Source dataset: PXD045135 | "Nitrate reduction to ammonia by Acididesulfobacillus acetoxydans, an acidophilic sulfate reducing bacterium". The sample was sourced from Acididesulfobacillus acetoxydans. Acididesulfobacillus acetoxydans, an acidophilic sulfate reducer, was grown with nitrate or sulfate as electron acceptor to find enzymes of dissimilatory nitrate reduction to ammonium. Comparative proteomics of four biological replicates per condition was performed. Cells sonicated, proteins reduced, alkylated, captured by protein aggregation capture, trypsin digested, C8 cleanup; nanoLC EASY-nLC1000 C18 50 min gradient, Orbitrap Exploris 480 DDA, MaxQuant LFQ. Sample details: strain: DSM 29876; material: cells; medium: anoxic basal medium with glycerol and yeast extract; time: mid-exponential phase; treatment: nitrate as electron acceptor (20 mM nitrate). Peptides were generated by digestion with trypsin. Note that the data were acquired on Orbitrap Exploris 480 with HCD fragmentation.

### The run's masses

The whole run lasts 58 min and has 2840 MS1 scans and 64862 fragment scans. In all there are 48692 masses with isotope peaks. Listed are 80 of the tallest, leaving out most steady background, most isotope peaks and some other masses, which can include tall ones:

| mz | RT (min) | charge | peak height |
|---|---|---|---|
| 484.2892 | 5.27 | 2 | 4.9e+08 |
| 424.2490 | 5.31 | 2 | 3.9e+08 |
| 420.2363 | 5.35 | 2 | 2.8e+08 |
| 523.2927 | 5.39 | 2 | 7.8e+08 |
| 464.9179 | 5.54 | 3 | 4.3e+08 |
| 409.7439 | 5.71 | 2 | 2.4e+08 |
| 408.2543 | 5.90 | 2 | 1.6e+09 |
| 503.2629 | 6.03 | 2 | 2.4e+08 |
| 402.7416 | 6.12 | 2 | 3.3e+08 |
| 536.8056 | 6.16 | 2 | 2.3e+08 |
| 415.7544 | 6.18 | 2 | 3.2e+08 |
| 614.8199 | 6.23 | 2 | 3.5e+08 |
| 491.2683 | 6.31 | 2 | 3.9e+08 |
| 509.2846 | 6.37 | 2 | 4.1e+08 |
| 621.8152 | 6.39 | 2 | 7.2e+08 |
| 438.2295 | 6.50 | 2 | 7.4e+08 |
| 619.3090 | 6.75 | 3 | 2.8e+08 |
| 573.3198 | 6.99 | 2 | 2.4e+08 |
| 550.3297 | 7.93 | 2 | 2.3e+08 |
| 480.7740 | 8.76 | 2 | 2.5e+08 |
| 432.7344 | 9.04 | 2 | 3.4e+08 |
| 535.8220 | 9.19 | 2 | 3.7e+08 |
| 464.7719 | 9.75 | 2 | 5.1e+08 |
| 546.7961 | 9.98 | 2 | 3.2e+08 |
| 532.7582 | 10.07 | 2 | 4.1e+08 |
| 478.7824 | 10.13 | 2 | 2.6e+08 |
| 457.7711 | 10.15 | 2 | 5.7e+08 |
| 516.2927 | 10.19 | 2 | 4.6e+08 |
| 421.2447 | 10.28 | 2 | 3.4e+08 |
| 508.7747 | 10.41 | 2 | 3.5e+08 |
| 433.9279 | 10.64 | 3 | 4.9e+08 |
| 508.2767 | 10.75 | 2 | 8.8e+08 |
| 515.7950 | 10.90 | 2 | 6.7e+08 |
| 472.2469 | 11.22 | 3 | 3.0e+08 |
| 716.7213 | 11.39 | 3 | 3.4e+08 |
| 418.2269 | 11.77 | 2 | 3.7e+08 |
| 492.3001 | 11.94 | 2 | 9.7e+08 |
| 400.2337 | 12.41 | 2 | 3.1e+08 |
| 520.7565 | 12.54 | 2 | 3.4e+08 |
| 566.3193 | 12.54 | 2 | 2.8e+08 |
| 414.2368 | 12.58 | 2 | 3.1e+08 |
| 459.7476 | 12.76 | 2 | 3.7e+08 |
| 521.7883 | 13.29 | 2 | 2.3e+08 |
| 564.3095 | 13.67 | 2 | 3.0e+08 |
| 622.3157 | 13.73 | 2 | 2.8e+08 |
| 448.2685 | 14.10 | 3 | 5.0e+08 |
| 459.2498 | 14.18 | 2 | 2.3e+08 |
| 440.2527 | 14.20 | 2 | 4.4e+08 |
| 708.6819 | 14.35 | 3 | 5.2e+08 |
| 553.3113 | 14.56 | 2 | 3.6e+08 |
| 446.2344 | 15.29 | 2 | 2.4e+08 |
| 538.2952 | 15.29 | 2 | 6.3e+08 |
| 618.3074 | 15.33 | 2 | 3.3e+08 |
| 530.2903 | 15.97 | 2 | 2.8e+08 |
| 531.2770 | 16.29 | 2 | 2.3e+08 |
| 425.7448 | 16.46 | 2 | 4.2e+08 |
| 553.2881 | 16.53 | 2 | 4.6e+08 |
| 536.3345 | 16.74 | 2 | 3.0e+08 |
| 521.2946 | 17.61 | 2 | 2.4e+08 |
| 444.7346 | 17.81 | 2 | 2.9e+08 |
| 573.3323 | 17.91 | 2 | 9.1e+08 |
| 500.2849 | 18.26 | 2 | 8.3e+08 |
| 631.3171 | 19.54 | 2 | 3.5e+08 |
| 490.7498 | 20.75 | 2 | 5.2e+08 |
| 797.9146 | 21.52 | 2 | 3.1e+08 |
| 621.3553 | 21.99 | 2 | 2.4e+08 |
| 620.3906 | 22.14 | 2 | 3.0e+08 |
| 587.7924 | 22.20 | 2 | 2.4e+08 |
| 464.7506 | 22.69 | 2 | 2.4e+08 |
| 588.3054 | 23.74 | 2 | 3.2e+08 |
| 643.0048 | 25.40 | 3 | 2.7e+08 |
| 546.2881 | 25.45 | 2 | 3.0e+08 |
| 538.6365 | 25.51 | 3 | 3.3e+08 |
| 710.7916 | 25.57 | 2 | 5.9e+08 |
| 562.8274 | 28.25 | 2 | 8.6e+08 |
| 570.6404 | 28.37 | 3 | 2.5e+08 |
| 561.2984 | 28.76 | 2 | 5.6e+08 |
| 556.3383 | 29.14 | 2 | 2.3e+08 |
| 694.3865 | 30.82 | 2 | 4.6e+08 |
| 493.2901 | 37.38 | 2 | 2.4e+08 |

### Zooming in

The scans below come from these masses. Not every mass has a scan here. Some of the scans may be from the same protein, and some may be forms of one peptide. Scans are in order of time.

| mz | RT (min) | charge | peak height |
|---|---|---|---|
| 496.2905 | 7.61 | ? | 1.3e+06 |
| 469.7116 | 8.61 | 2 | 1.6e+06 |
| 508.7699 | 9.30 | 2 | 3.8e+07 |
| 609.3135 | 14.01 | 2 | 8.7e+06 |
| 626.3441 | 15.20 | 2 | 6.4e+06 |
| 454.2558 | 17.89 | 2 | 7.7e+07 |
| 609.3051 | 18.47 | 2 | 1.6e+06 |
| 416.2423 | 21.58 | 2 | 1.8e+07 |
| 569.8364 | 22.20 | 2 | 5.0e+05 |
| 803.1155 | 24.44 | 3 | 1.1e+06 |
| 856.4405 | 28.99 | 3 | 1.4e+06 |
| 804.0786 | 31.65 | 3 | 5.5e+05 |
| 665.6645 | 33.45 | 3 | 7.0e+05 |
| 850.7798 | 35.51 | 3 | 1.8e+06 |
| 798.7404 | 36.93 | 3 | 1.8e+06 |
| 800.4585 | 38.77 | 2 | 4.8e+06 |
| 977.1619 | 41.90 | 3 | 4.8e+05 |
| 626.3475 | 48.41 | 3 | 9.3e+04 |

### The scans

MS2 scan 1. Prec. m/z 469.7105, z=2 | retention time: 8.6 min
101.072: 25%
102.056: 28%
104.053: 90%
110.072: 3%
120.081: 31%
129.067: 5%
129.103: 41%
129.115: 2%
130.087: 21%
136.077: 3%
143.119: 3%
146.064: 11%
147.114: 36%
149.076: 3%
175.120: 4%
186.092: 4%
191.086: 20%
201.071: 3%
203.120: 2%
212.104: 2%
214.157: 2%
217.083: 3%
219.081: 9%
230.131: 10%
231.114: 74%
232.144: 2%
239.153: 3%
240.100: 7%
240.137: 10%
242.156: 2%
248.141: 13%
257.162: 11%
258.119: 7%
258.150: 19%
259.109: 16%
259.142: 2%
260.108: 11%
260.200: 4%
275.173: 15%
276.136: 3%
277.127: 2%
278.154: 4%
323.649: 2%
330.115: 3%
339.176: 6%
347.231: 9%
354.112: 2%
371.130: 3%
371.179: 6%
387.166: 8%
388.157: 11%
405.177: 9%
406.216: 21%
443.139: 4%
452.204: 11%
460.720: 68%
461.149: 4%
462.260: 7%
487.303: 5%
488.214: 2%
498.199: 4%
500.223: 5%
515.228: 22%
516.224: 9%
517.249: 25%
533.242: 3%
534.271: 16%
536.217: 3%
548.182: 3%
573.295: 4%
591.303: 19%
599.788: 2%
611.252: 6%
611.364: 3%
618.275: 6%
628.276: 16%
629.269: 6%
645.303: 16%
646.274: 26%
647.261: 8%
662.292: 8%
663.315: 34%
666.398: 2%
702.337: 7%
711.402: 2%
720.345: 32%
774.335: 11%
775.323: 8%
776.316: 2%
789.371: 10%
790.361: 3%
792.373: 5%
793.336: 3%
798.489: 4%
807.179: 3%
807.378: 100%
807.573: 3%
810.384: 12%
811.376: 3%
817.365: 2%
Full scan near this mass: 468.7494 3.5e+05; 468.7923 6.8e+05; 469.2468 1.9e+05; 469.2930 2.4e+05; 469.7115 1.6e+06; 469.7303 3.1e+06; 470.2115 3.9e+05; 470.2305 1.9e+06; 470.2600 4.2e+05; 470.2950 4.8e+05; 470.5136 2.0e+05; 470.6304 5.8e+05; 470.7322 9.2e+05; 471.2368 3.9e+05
Assigned peaks: 102.06 -> immonium E, 104.05 -> immonium M, 129.10 -> y1-H2O, 130.09 -> y1-NH3, 147.11 -> y1, 191.09 -> a2, 201.07 -> b2-H2O, 219.08 -> b2, 260.20 -> y2, 330.12 -> b3-H2O, 347.23 -> y3, 462.26 -> y4, 573.30 -> y5-H2O, 591.30 -> y5, 702.34 -> y6-H2O, 720.35 -> y6, 789.37 -> y7-H2O, 807.38 -> y7
First choice: MSEEDSLK [90%]
From: Zinc- or iron-chelating domain containing protein (DEACI_0274, A0A8S0W1P0)

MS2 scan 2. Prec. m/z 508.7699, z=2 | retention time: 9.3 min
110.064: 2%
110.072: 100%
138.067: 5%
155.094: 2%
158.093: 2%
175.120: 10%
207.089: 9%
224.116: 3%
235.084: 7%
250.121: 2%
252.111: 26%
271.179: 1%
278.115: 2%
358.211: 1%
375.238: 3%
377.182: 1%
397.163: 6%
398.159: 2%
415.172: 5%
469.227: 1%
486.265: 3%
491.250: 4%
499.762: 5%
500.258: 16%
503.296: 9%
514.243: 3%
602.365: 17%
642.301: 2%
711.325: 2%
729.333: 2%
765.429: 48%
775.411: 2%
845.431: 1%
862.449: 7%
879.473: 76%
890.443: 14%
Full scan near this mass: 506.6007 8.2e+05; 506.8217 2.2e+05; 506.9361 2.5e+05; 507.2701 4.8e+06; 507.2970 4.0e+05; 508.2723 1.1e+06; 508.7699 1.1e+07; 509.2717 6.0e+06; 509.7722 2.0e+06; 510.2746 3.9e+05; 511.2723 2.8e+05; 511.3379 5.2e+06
Assigned peaks: 110.07 -> immonium H, 158.09 -> y1-NH3, 175.12 -> y1, 224.12 -> a2, 235.08 -> b2-NH3, 250.12 -> int(NY-CO), 252.11 -> b2, 271.18 -> y2-NH3, 278.12 -> int(NY), 358.21 -> y3-NH3, 375.24 -> y3, 377.18 -> int(NYV), 397.16 -> b3-H2O, 415.17 -> b3, 486.27 -> y4-NH3, 499.76 -> precursor-H2O++, 500.26 -> precursor-NH3++, 503.30 -> y4, 514.24 -> b4, 602.37 -> y5, 642.30 -> b5, 711.33 -> b6-H2O, 729.33 -> b6, 765.43 -> y6, 862.45 -> y7-NH3, 879.47 -> y7
First choice: HNYVQSIR [99%]
From: Peptidase C26 (DEACI_1351, A0A8S0W2I0)

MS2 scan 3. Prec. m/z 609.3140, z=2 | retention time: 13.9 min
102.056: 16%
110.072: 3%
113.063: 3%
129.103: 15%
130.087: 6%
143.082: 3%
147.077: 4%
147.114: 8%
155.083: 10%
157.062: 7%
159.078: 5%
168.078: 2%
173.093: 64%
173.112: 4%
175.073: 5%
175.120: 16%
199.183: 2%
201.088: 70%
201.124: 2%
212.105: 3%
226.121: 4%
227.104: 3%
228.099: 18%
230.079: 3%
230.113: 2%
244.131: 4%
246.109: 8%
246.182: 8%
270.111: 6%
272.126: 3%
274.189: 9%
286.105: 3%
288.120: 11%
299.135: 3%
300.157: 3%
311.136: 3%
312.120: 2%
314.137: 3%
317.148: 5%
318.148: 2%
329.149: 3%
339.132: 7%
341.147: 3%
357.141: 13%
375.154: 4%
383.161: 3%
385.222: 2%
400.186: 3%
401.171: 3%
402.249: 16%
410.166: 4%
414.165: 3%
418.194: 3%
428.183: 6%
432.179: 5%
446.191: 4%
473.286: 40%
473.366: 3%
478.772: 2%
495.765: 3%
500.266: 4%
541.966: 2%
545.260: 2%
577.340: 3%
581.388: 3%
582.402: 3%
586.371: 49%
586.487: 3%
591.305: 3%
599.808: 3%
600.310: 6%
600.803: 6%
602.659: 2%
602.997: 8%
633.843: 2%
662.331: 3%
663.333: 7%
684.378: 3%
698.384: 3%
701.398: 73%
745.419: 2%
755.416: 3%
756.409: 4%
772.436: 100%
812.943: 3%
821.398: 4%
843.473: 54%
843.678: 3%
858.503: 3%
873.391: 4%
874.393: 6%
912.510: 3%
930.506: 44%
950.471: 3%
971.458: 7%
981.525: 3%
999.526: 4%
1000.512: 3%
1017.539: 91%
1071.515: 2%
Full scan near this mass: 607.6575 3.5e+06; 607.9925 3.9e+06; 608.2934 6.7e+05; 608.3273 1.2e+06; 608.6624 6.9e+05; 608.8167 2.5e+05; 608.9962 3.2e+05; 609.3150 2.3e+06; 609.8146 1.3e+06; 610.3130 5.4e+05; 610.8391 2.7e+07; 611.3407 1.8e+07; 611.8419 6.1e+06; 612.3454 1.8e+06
Assigned peaks: 102.06 -> immonium E, 143.08 -> int(AA), 147.08 -> int(SS-CO), 157.06 -> int(SS-H2O), 159.08 -> int(SA), 173.09 -> a2, 175.07 -> int(SS), 175.12 -> y1, 201.09 -> b2, 212.11 -> int(SAA-H2O), 228.10 -> int(SSA-H2O), 230.11 -> int(SAA), 246.11 -> int(SSA), 270.11 -> b3-H2O, 274.19 -> y2, 288.12 -> b3, 300.16 -> int(ADL), 317.15 -> int(SSAA), 357.14 -> b4-H2O, 375.15 -> b4, 385.22 -> y3-NH3, 402.25 -> y3, 418.19 -> a5, 428.18 -> b5-H2O, 446.19 -> b5, 473.29 -> y4, 500.27 -> y10-H2O++, 586.37 -> y5, 600.31 -> precursor-H2O++, 600.80 -> precursor-NH3++, 684.38 -> y6-NH3, 701.40 -> y6, 755.42 -> y7-NH3, 772.44 -> y7, 843.47 -> y8, 930.51 -> y9, 999.53 -> y10-H2O, 1000.51 -> y10-NH3, 1017.54 -> y10
First choice: AESSAADLAQVR [99%]
From: C-terminal-processing peptidase S41A (DEACI_0225, A0A8S0W684)

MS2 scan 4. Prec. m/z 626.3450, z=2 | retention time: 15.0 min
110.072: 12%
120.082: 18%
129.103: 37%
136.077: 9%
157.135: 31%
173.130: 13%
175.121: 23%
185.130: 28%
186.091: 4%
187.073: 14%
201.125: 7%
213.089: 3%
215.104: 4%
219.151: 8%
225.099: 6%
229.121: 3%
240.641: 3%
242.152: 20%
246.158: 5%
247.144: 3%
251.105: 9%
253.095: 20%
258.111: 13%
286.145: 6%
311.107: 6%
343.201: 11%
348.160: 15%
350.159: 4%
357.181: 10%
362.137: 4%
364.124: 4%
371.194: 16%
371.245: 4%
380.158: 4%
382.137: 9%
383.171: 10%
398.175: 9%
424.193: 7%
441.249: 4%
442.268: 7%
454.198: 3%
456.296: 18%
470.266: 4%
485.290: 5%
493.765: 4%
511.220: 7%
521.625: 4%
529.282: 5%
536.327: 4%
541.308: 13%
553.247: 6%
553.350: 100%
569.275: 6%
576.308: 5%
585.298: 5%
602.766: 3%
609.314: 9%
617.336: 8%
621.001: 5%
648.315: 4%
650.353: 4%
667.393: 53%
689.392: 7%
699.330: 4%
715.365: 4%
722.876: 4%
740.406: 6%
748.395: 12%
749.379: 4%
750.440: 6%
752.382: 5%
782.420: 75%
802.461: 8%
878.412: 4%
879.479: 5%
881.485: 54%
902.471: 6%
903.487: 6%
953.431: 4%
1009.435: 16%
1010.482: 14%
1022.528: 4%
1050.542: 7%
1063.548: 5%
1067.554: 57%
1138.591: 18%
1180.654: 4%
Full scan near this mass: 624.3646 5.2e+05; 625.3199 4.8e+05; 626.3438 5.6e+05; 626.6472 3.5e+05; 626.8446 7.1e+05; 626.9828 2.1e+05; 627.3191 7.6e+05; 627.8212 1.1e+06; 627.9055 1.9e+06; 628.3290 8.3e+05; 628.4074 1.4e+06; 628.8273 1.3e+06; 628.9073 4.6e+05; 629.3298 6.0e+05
Assigned peaks: 157.14 -> a2, 175.12 -> y1, 185.13 -> b2, 187.07 -> int(GE), 201.13 -> int(EV-CO), 215.10 -> int(VD), 229.12 -> int(EV), 242.15 -> b3, 246.16 -> y2, 258.11 -> int(AGE), 343.20 -> a4, 357.18 -> int(AGEV), 371.19 -> b4, 441.25 -> y8++, 442.27 -> a5, 456.30 -> y4, 470.27 -> b5, 536.33 -> y5-NH3, 553.35 -> y5, 617.34 -> precursor-H2O++, 667.39 -> y6, 699.33 -> b7, 782.42 -> y7, 881.49 -> y8, 1067.55 -> y10, 1138.59 -> y11
First choice: LAGEVDNPPLAR [99%]
From: C-terminal-processing peptidase S41A (DEACI_0225, A0A8S0W684)

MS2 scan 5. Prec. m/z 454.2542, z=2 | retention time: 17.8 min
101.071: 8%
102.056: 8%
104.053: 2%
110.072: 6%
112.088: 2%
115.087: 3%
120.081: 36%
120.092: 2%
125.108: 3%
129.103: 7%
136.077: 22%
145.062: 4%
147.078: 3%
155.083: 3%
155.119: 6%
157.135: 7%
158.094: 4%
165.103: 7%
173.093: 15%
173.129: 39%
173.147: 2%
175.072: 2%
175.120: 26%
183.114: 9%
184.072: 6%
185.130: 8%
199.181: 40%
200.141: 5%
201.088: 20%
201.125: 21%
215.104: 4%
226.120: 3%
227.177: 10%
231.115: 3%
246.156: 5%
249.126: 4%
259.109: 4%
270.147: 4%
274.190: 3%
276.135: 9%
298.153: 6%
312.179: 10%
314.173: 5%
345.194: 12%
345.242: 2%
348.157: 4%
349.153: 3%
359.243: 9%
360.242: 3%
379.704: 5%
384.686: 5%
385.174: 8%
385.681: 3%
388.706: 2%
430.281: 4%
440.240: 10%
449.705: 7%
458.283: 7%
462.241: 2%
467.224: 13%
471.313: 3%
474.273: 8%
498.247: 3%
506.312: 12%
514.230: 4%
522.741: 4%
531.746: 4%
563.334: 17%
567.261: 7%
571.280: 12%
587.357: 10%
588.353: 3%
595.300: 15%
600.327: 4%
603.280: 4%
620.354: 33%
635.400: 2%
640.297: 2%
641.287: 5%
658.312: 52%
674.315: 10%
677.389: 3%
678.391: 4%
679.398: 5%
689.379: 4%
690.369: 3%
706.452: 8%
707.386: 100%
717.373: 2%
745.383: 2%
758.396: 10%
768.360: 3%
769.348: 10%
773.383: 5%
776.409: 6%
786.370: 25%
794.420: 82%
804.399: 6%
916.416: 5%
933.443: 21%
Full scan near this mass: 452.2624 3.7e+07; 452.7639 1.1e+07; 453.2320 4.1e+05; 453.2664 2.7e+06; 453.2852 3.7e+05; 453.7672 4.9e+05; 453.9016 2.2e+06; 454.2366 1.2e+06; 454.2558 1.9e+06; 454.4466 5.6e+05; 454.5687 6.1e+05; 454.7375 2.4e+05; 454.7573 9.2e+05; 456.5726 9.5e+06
Assigned peaks: 112.09 -> immonium R-NH3, 120.08 -> immonium F, 145.06 -> int(SG), 147.08 -> int(SS-CO), 157.14 -> int(LA-CO), 158.09 -> y1-NH3, 173.13 -> a2, 175.07 -> int(SS), 175.12 -> y1, 183.11 -> b2-H2O, 185.13 -> int(LA), 201.13 -> b2, 246.16 -> y2, 270.15 -> b3-H2O, 345.19 -> y7-H2O++, 349.15 -> int(SGGF), 359.24 -> y3, 388.71 -> y8-H2O++, 506.31 -> y4, 563.33 -> y5, 620.35 -> y6, 689.38 -> y7-H2O, 707.39 -> y7, 776.41 -> y8-H2O, 794.42 -> y8
First choice: LSSGGFLAR [99%]
From: Zinc- or iron-chelating domain containing protein (DEACI_0274, A0A8S0W1P0)
Likely co-fragmented peptide: IIAEFQSMQHR/3 at m/z 453.90, with 227.18 -> b2, 312.18 -> y2, 440.24 -> y3, 571.28 -> y4, 658.31 -> y5, 786.37 -> y6, 933.44 -> y7

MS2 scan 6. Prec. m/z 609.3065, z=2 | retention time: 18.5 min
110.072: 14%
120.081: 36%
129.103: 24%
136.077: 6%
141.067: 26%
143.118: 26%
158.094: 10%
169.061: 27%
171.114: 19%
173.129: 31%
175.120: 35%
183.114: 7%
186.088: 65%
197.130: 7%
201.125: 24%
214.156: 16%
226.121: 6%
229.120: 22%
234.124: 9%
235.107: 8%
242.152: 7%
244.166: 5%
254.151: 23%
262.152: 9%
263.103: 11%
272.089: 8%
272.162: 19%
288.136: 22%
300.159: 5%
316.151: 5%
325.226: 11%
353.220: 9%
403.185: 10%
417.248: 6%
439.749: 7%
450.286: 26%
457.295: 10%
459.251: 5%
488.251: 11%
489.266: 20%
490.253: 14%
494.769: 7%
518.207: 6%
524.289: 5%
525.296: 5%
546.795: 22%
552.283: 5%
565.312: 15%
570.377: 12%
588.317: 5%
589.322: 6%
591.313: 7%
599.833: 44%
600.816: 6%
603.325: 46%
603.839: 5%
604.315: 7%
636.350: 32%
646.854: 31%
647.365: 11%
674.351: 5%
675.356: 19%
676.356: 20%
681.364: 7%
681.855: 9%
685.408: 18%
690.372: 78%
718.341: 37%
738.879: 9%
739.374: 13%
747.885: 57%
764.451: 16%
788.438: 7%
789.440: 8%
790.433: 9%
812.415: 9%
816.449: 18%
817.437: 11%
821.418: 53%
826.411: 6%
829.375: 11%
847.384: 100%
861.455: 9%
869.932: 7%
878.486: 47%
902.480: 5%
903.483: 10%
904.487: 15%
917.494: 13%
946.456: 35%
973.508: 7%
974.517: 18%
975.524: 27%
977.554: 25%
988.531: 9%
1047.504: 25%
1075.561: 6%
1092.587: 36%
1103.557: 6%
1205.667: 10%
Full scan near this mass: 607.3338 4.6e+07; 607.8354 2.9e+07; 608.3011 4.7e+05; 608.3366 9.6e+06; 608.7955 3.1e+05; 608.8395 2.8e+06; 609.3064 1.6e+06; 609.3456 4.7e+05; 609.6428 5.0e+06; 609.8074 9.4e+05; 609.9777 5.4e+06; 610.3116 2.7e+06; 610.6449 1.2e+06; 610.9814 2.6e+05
Assigned peaks: 143.12 -> a2, 158.09 -> y1-NH3, 171.11 -> b2, 175.12 -> y1, 244.17 -> a3, 254.15 -> b3-H2O, 272.16 -> b3, 300.16 -> int(GEL), 353.22 -> b4-H2O, 417.25 -> y3, 718.34 -> y6, 829.38 -> y7-H2O, 847.38 -> y7, 946.46 -> y8, 1047.50 -> y9
First choice: GLTVEDGELER [99%]
From: Conserved protein with an ATPase domain (DEACI_1744, A0A8S0X0G8)

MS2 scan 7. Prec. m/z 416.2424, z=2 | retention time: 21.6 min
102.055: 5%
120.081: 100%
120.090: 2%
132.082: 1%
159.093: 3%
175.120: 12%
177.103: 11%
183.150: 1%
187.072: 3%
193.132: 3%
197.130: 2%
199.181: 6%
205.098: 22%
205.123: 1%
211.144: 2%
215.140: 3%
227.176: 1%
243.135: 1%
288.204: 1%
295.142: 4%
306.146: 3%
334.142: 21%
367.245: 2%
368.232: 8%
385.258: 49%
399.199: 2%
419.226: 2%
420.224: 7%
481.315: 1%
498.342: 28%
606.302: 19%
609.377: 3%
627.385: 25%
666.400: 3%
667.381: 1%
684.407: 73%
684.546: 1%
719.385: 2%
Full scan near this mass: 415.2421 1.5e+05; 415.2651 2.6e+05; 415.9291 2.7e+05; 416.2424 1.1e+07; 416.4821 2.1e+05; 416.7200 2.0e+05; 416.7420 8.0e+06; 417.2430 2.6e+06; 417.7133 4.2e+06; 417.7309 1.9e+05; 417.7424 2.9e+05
Assigned peaks: 102.06 -> immonium E, 120.08 -> immonium F, 175.12 -> y1, 177.10 -> a2, 183.15 -> int(IP-CO), 187.07 -> int(GE), 205.10 -> b2, 211.14 -> int(IP), 215.14 -> int(EI-CO), 243.14 -> int(EI), 288.20 -> y2, 306.15 -> a3, 334.14 -> b3, 367.25 -> y3-H2O, 368.23 -> y3-NH3, 385.26 -> y3, 481.32 -> y4-NH3, 498.34 -> y4, 609.38 -> y5-H2O, 627.39 -> y5, 666.40 -> y6-H2O, 667.38 -> y6-NH3, 684.41 -> y6
First choice: FGEIPLR [99%]
From: Zinc- or iron-chelating domain containing protein (DEACI_0274, A0A8S0W1P0)

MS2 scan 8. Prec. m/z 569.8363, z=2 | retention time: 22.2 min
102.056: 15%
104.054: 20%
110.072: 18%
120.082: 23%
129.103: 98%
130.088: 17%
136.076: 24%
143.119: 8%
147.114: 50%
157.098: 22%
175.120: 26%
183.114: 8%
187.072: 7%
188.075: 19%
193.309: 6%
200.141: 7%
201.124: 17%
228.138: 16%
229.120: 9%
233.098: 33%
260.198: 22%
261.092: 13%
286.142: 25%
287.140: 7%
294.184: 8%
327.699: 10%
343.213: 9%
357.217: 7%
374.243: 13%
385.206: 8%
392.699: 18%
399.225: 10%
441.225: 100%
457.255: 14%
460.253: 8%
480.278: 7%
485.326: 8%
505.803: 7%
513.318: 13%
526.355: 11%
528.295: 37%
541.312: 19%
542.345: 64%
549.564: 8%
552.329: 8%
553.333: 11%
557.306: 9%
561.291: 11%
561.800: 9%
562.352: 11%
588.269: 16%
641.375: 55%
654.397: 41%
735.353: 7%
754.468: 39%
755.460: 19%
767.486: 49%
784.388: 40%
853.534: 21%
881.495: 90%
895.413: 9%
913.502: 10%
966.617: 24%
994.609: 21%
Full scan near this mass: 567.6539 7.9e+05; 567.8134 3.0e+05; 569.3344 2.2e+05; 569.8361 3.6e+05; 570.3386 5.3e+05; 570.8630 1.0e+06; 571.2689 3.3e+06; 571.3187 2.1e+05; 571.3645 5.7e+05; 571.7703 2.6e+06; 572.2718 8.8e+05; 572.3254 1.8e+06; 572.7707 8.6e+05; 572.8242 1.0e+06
Assigned peaks: 102.06 -> immonium E, 129.10 -> a2, 157.10 -> b2, 175.12 -> y1, 286.14 -> b3, 343.21 -> y3, 357.22 -> a4, 385.21 -> b4, 457.26 -> y4, 480.28 -> b5-H2O, 528.30 -> y5, 641.38 -> y6, 754.47 -> y7, 853.53 -> y8
First choice: GVEVLIANPAR [99%]
From: Lactose phosphotransferase system repressor (DEACI_2593, A0A8S0WGI8)

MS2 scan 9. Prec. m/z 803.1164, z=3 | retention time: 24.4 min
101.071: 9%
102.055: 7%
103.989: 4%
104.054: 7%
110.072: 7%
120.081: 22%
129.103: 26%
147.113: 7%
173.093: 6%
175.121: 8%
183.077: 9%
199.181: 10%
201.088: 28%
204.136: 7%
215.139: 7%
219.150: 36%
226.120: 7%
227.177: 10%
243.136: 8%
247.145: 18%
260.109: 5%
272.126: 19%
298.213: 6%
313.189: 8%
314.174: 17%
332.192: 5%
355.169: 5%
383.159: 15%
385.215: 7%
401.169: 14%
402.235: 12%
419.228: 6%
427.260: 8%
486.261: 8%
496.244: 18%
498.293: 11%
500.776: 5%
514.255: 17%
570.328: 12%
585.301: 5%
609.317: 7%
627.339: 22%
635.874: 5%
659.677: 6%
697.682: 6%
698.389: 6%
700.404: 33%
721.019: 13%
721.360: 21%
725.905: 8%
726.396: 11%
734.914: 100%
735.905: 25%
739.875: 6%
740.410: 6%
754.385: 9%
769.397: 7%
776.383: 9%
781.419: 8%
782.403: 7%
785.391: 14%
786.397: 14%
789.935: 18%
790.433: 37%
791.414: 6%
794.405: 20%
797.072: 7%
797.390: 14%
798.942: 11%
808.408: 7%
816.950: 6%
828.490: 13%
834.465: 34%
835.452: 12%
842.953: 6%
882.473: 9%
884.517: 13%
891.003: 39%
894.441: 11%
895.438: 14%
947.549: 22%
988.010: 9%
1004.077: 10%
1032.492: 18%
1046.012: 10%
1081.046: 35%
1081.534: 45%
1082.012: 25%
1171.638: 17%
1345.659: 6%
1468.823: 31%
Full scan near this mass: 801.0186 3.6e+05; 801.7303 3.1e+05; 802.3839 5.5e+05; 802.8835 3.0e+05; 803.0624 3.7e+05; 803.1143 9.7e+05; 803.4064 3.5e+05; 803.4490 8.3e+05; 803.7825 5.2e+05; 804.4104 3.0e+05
Assigned peaks: 101.07 -> immonium Q, 102.06 -> a1, 129.10 -> y1-H2O, 147.11 -> y1, 173.09 -> a2, 183.08 -> b2-H2O, 199.18 -> int(LL-CO), 201.09 -> b2, 204.14 -> y2, 215.14 -> int(EL-CO), 226.12 -> int(QP), 227.18 -> int(LL), 243.14 -> int(EL), 272.13 -> b3, 298.21 -> int(LLA), 313.19 -> int(LAQ), 314.17 -> int(AEL), 332.19 -> y4, 383.16 -> b4-H2O, 401.17 -> b4, 419.23 -> y5, 427.26 -> int(AELL), 486.26 -> a5, 496.24 -> b5-H2O, 514.26 -> b5, 627.34 -> b6, 700.40 -> y8, 725.91 -> y15-H2O++, 726.40 -> y15-NH3++, 734.91 -> y15++, 789.94 -> y16-H2O++, 790.43 -> y16-NH3++, 798.94 -> y16++, 828.49 -> y9, 834.47 -> y17++, 891.00 -> y18++, 947.55 -> y19++, 1004.08 -> y20++, 1171.64 -> y12, 1468.82 -> y15
First choice: EAAELLLAQPTVNTQKPALSGAGK [99%]
From: C-terminal-processing peptidase S41A (DEACI_0225, A0A8S0W684)

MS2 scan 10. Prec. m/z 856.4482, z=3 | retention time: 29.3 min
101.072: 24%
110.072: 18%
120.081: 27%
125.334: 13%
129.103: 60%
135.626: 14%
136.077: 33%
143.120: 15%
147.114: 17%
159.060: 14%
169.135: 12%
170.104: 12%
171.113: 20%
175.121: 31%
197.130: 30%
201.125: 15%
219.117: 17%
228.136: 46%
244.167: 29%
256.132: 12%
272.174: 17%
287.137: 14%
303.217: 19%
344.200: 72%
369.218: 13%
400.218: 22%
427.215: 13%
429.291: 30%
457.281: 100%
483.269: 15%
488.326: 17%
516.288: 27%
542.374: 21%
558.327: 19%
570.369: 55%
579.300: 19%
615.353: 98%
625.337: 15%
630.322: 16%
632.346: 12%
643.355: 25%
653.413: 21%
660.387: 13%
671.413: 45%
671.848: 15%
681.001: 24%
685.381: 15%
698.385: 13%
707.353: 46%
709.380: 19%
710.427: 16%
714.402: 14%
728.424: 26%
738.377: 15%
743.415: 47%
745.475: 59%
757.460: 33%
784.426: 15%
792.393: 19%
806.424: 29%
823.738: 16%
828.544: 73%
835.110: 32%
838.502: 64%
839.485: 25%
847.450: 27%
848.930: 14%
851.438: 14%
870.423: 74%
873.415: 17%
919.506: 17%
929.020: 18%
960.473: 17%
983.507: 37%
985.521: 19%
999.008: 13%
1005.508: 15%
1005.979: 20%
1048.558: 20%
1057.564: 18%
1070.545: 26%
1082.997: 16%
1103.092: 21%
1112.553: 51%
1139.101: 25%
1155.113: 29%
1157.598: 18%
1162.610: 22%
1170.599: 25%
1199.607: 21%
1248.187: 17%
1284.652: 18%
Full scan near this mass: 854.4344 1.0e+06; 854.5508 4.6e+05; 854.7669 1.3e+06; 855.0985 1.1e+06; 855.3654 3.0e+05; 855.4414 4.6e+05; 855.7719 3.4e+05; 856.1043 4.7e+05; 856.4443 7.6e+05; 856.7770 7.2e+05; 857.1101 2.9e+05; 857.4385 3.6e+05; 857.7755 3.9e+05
Assigned peaks: 101.07 -> immonium Q, 136.08 -> immonium Y, 175.12 -> y1, 228.14 -> b2, 303.22 -> y2, 579.30 -> y4, 643.36 -> y6-CH4SO, 685.38 -> b6, 707.35 -> y6, 806.42 -> y7-CH4SO, 870.42 -> y7, 919.51 -> y8-CH4SO, 983.51 -> y8, 985.52 -> b18-H2O++, 1005.98 -> y17++, 1048.56 -> y9-CH4SO, 1112.55 -> y9, 1284.65 -> b11
First choice: VQTVKEWLGDQGLEIYGAM(ox)EKR with an M+1 precursor [70%]; else VQTVKEWLGDQ(deam)GLEIYGAM(ox)EKR [30%]
From: Zinc- or iron-chelating domain containing protein (DEACI_0274, A0A8S0W1P0)

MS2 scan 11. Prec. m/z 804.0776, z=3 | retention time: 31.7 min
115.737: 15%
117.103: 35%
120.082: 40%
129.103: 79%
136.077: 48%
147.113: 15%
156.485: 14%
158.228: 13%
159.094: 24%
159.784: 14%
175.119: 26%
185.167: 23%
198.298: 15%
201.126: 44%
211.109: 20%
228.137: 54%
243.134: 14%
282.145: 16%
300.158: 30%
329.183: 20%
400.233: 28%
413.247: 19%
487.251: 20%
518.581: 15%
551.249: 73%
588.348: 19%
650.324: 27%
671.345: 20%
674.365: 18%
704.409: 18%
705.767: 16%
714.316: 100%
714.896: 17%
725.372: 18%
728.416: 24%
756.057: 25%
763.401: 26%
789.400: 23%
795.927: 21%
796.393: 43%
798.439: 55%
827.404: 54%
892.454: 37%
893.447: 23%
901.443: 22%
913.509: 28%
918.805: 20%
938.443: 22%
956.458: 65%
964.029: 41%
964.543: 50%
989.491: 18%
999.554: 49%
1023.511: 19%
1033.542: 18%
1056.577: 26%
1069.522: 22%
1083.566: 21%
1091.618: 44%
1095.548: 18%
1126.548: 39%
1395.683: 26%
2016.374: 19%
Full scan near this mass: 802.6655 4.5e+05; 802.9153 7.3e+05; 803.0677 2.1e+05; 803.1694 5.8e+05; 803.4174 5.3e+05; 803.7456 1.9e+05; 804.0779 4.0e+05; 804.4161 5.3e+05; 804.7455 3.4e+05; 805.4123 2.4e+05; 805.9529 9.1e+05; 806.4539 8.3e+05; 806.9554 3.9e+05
Assigned peaks: 129.10 -> y1-H2O, 136.08 -> immonium Y, 147.11 -> y1, 159.09 -> immonium W, 211.11 -> b2-NH3, 228.14 -> b2, 282.15 -> int(GLE-H2O), 300.16 -> int(GLE), 329.18 -> b3, 487.25 -> y5-CH4SO, 551.25 -> y5, 671.35 -> b12++, 714.32 -> y6, 763.40 -> y7-CH4SO, 827.40 -> y7, 938.44 -> y8-H2O, 956.46 -> y8, 1069.52 -> y9, 1126.55 -> y10
First choice: VQTVKEWLGDQGLEIYGAM(ox)EK [90%]
From: Zinc- or iron-chelating domain containing protein (DEACI_0274, A0A8S0W1P0)

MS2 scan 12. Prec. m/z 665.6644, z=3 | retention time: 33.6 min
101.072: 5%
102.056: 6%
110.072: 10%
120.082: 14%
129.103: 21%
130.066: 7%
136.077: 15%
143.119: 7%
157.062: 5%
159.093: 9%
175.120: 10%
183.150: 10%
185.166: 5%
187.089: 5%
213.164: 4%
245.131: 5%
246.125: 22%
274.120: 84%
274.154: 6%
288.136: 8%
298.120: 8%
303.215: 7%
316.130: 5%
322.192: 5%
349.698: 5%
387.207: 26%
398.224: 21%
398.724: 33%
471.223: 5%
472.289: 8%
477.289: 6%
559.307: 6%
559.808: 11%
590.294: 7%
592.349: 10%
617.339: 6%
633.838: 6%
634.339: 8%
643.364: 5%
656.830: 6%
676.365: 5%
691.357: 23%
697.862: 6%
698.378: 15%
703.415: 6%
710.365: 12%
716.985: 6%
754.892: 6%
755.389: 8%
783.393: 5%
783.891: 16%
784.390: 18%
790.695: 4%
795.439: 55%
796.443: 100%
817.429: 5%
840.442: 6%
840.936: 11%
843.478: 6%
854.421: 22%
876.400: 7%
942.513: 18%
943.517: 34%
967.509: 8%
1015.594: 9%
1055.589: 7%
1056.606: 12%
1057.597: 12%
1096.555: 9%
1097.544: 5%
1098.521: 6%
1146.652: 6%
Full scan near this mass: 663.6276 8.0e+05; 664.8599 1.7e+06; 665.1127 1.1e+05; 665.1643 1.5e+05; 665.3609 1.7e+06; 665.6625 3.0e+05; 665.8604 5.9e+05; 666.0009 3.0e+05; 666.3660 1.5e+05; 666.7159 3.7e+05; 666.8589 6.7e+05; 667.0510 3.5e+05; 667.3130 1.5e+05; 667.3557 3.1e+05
Assigned peaks: 101.07 -> immonium Q, 102.06 -> a1, 136.08 -> immonium Y, 159.09 -> immonium W, 175.12 -> y1, 288.14 -> a2, 298.12 -> b2-H2O, 303.22 -> y2, 316.13 -> b2, 633.84 -> y11++, 634.34 -> y5, 691.36 -> y6, 697.86 -> y12++, 783.89 -> y14++, 784.39 -> y14++ iso1, 840.44 -> y15++, 854.42 -> y7, 967.51 -> y8, 1096.56 -> y9
First choice: EWLGDQGLEIYGAMEKR [99%]
From: Zinc- or iron-chelating domain containing protein (DEACI_0274, A0A8S0W1P0)
Likely co-fragmented peptide: SWIFPPEPSLR/2 at m/z 664.86, with 274.12 -> b2, 387.21 -> b3, 472.29 -> y4, 795.44 -> y7, 942.51 -> y8, 1055.59 -> y9

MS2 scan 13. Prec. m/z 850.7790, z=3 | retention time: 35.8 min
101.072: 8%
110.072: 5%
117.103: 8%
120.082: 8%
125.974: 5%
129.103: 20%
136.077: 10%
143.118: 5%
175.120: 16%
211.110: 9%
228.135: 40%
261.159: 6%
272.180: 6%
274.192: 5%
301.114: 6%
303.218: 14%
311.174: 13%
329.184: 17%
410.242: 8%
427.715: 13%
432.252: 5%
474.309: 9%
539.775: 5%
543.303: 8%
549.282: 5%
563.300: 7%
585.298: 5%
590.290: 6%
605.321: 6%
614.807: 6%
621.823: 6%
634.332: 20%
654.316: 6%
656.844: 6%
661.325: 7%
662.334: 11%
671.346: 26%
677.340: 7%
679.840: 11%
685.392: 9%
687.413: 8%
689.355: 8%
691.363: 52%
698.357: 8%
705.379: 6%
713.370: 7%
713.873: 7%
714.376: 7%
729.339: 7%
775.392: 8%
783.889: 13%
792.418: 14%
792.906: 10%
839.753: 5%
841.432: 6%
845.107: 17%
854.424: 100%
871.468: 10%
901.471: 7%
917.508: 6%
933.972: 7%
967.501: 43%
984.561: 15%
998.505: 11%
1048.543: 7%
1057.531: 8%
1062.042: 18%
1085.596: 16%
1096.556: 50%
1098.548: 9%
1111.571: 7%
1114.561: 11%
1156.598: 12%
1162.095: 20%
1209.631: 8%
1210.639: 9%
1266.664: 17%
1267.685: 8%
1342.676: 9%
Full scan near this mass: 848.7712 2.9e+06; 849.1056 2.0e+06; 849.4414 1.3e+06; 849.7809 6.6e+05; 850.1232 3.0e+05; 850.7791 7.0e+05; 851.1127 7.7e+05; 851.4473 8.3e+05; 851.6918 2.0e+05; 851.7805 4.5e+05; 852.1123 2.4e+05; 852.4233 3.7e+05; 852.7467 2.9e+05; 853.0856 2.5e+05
Relative to scan 12, the neutral mass is about 555.34 Da heavier. The peaks in common include that scan's y1, y2, y5, y6, y7, y8, y9 and y14++. Moved by the same mass: that scan's b2 to 871.47 (b7 here).
Assigned peaks: 101.07 -> immonium Q, 136.08 -> immonium Y, 175.12 -> y1, 211.11 -> b2-NH3, 228.14 -> b2, 301.11 -> int(GDQ), 303.22 -> y2, 311.17 -> b3-H2O, 329.18 -> b3, 410.24 -> b4-H2O, 427.72 -> y7++, 432.25 -> y3, 539.78 -> y9-H2O++, 563.30 -> y4, 605.32 -> y10++, 634.33 -> y5, 662.33 -> b12-H2O++, 671.35 -> b12++, 685.39 -> b6, 689.36 -> y12-NH3++, 691.36 -> y6, 783.89 -> y14++, 792.42 -> b14++, 845.11 -> precursor-NH3+++, 854.42 -> y7, 871.47 -> b7, 967.50 -> y8, 984.56 -> b8, 1062.04 -> y18++, 1096.56 -> y9, 1111.57 -> y19++, 1156.60 -> b10, 1162.10 -> y20++, 1209.63 -> y10, 1210.64 -> y10 iso1, 1266.66 -> y11
First choice: VQTVKEWLGDQGLEIYGAMEKR [99%]
From: Zinc- or iron-chelating domain containing protein (DEACI_0274, A0A8S0W1P0)

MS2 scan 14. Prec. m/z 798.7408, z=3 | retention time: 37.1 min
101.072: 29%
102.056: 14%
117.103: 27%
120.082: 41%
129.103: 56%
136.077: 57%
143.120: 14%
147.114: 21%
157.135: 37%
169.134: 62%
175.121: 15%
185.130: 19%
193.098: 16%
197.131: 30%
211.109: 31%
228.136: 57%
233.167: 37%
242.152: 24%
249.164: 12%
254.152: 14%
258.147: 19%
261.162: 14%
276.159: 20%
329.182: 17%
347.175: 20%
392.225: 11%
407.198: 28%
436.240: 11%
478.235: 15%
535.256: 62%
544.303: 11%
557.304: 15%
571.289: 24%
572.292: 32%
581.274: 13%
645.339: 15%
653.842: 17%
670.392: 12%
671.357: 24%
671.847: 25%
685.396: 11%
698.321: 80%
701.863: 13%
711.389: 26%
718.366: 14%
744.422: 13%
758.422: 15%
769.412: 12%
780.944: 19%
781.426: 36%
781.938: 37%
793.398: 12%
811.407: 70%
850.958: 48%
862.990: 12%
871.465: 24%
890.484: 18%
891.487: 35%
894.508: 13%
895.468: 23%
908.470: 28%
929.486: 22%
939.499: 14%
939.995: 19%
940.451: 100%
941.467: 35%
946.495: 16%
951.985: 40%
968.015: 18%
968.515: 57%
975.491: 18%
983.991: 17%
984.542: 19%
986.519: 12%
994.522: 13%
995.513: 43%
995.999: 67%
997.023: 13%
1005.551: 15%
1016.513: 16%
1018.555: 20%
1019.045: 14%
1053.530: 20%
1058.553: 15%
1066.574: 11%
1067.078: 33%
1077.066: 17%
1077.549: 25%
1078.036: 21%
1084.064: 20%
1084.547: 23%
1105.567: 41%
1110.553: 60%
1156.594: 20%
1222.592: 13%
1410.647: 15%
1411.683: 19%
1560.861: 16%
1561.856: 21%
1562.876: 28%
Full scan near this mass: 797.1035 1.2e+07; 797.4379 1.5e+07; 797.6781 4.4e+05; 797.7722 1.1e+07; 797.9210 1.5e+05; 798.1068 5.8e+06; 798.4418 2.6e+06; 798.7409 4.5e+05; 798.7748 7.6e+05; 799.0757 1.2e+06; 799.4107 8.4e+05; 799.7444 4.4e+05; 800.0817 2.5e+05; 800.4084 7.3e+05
Against scan 11, this peptide measures about 16.01 Da lighter. Shared peaks include scan 11's b2, b3, b12++ and y1. Moved by the same mass: that scan's y6 to 698.32, y7 to 811.41, y8 to 940.45, y9 to 1053.53, y10 to 1110.55.
Assigned peaks: 101.07 -> immonium Q, 102.06 -> immonium E, 129.10 -> y1-H2O, 136.08 -> immonium Y, 147.11 -> y1, 211.11 -> b2-NH3, 228.14 -> b2, 258.15 -> y2-H2O, 276.16 -> y2, 329.18 -> b3, 407.20 -> y3, 436.24 -> b7++, 478.24 -> y4, 535.26 -> y5, 671.36 -> b12++, 685.40 -> b6, 698.32 -> y6, 793.40 -> y7-H2O, 811.41 -> y7, 871.47 -> b7, 940.45 -> y8, 975.49 -> y17-NH3++, 983.99 -> y17++, 984.54 -> b8, 994.52 -> b18++, 1053.53 -> y9, 1084.06 -> y19++, 1110.55 -> y10, 1156.59 -> b10, 1410.65 -> y13
First choice: VQTVKEWLGDQGLEIYGAMEK [99%]
From: Zinc- or iron-chelating domain containing protein (DEACI_0274, A0A8S0W1P0)

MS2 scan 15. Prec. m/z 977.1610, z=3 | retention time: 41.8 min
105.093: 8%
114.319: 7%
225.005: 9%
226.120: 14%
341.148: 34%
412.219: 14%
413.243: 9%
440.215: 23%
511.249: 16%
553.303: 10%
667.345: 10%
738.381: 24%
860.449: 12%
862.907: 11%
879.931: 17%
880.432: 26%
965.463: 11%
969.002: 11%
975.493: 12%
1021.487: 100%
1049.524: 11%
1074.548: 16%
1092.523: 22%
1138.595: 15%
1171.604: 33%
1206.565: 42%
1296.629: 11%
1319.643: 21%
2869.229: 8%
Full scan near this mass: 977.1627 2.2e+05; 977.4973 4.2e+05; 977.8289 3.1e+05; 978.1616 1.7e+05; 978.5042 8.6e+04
Assigned peaks: 226.12 -> int(PQ), 341.15 -> int(PQD), 413.24 -> b4, 440.22 -> int(VPQD), 511.25 -> y9++, 553.30 -> int(PQDVL), 667.35 -> int(PQDVLN), 860.45 -> b8, 879.93 -> y16++, 880.43 -> y16++ iso1, 969.00 -> y18-H2O++, 975.49 -> b9, 1021.49 -> y9, 1092.52 -> y10, 1171.60 -> b11, 1206.57 -> y11, 1319.64 -> y12
First choice: ALLDQGYVDPVPQDVLNAPTMDTMLGR [90%]
From: C-terminal-processing peptidase S41A (DEACI_0225, A0A8S0W684)

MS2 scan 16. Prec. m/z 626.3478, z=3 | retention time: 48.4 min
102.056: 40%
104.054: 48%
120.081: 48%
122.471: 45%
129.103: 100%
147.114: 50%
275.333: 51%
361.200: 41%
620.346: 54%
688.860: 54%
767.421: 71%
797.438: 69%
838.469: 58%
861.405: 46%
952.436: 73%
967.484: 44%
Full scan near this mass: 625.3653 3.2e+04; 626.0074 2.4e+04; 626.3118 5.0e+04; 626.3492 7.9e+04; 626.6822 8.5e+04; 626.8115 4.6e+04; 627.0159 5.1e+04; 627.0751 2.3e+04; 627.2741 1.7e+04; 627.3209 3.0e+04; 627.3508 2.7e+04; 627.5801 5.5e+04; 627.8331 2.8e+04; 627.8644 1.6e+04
Assigned peaks: 102.06 -> immonium E, 120.08 -> immonium F, 620.35 -> y5, 767.42 -> y6, 797.44 -> b7, 838.47 -> y7, 967.48 -> y8
First choice: TLKEDPLIEAFGQLFR [90%]
From: Conserved protein with an ATPase domain (DEACI_1744, A0A8S0X0G8)

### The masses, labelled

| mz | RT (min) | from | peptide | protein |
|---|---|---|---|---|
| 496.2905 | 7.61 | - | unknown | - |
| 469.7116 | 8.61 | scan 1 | MSEEDSLK | Zinc- or iron-chelating domain containing protein (A0A8S0W1P0) |
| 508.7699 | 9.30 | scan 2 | HNYVQSIR | Peptidase C26 (A0A8S0W2I0) |
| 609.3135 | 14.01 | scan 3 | AESSAADLAQVR | C-terminal-processing peptidase S41A (A0A8S0W684) |
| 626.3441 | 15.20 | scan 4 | LAGEVDNPPLAR | C-terminal-processing peptidase S41A (A0A8S0W684) |
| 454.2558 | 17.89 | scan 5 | LSSGGFLAR | Zinc- or iron-chelating domain containing protein (A0A8S0W1P0) |
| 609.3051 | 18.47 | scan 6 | GLTVEDGELER | Conserved protein with an ATPase domain (A0A8S0X0G8) |
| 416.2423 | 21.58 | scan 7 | FGEIPLR | Zinc- or iron-chelating domain containing protein (A0A8S0W1P0) |
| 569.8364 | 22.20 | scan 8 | GVEVLIANPAR | Lactose phosphotransferase system repressor (A0A8S0WGI8) |
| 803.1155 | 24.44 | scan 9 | EAAELLLAQPTVNTQKPALSGAGK | C-terminal-processing peptidase S41A (A0A8S0W684) |
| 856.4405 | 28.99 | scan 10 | VQTVKEWLGDQGLEIYGAM(ox)EKR with an M+1 precursor (uncertain) | Zinc- or iron-chelating domain containing protein (A0A8S0W1P0) |
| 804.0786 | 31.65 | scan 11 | VQTVKEWLGDQGLEIYGAM(ox)EK | Zinc- or iron-chelating domain containing protein (A0A8S0W1P0) |
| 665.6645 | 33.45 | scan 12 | EWLGDQGLEIYGAMEKR | Zinc- or iron-chelating domain containing protein (A0A8S0W1P0) |
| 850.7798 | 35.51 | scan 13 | VQTVKEWLGDQGLEIYGAMEKR | Zinc- or iron-chelating domain containing protein (A0A8S0W1P0) |
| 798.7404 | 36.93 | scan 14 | VQTVKEWLGDQGLEIYGAMEK | Zinc- or iron-chelating domain containing protein (A0A8S0W1P0) |
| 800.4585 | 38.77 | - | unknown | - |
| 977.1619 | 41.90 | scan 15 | ALLDQGYVDPVPQDVLNAPTMDTMLGR | C-terminal-processing peptidase S41A (A0A8S0W684) |
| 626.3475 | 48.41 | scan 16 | TLKEDPLIEAFGQLFR | Conserved protein with an ATPase domain (A0A8S0X0G8) |

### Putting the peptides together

- Scans 1, 5, 7, 10, 11, 12, 13 and 14: 6 peptides of Zinc- or iron-chelating domain containing protein (DEACI_0274, A0A8S0W1P0). These scans cover residues 50-58, 77-84 and 133-161 of its 241 residues.
- Scans 3, 4, 9 and 15: 4 peptides of C-terminal-processing peptidase S41A (DEACI_0225, A0A8S0W684). These scans cover residues 44-82, 374-397 and 537-548 of its 638 residues.
- Scans 6 and 16: 2 peptides of Conserved protein with an ATPase domain (DEACI_1744, A0A8S0X0G8). These scans cover residues 76-91 and 517-527 of its 582 residues.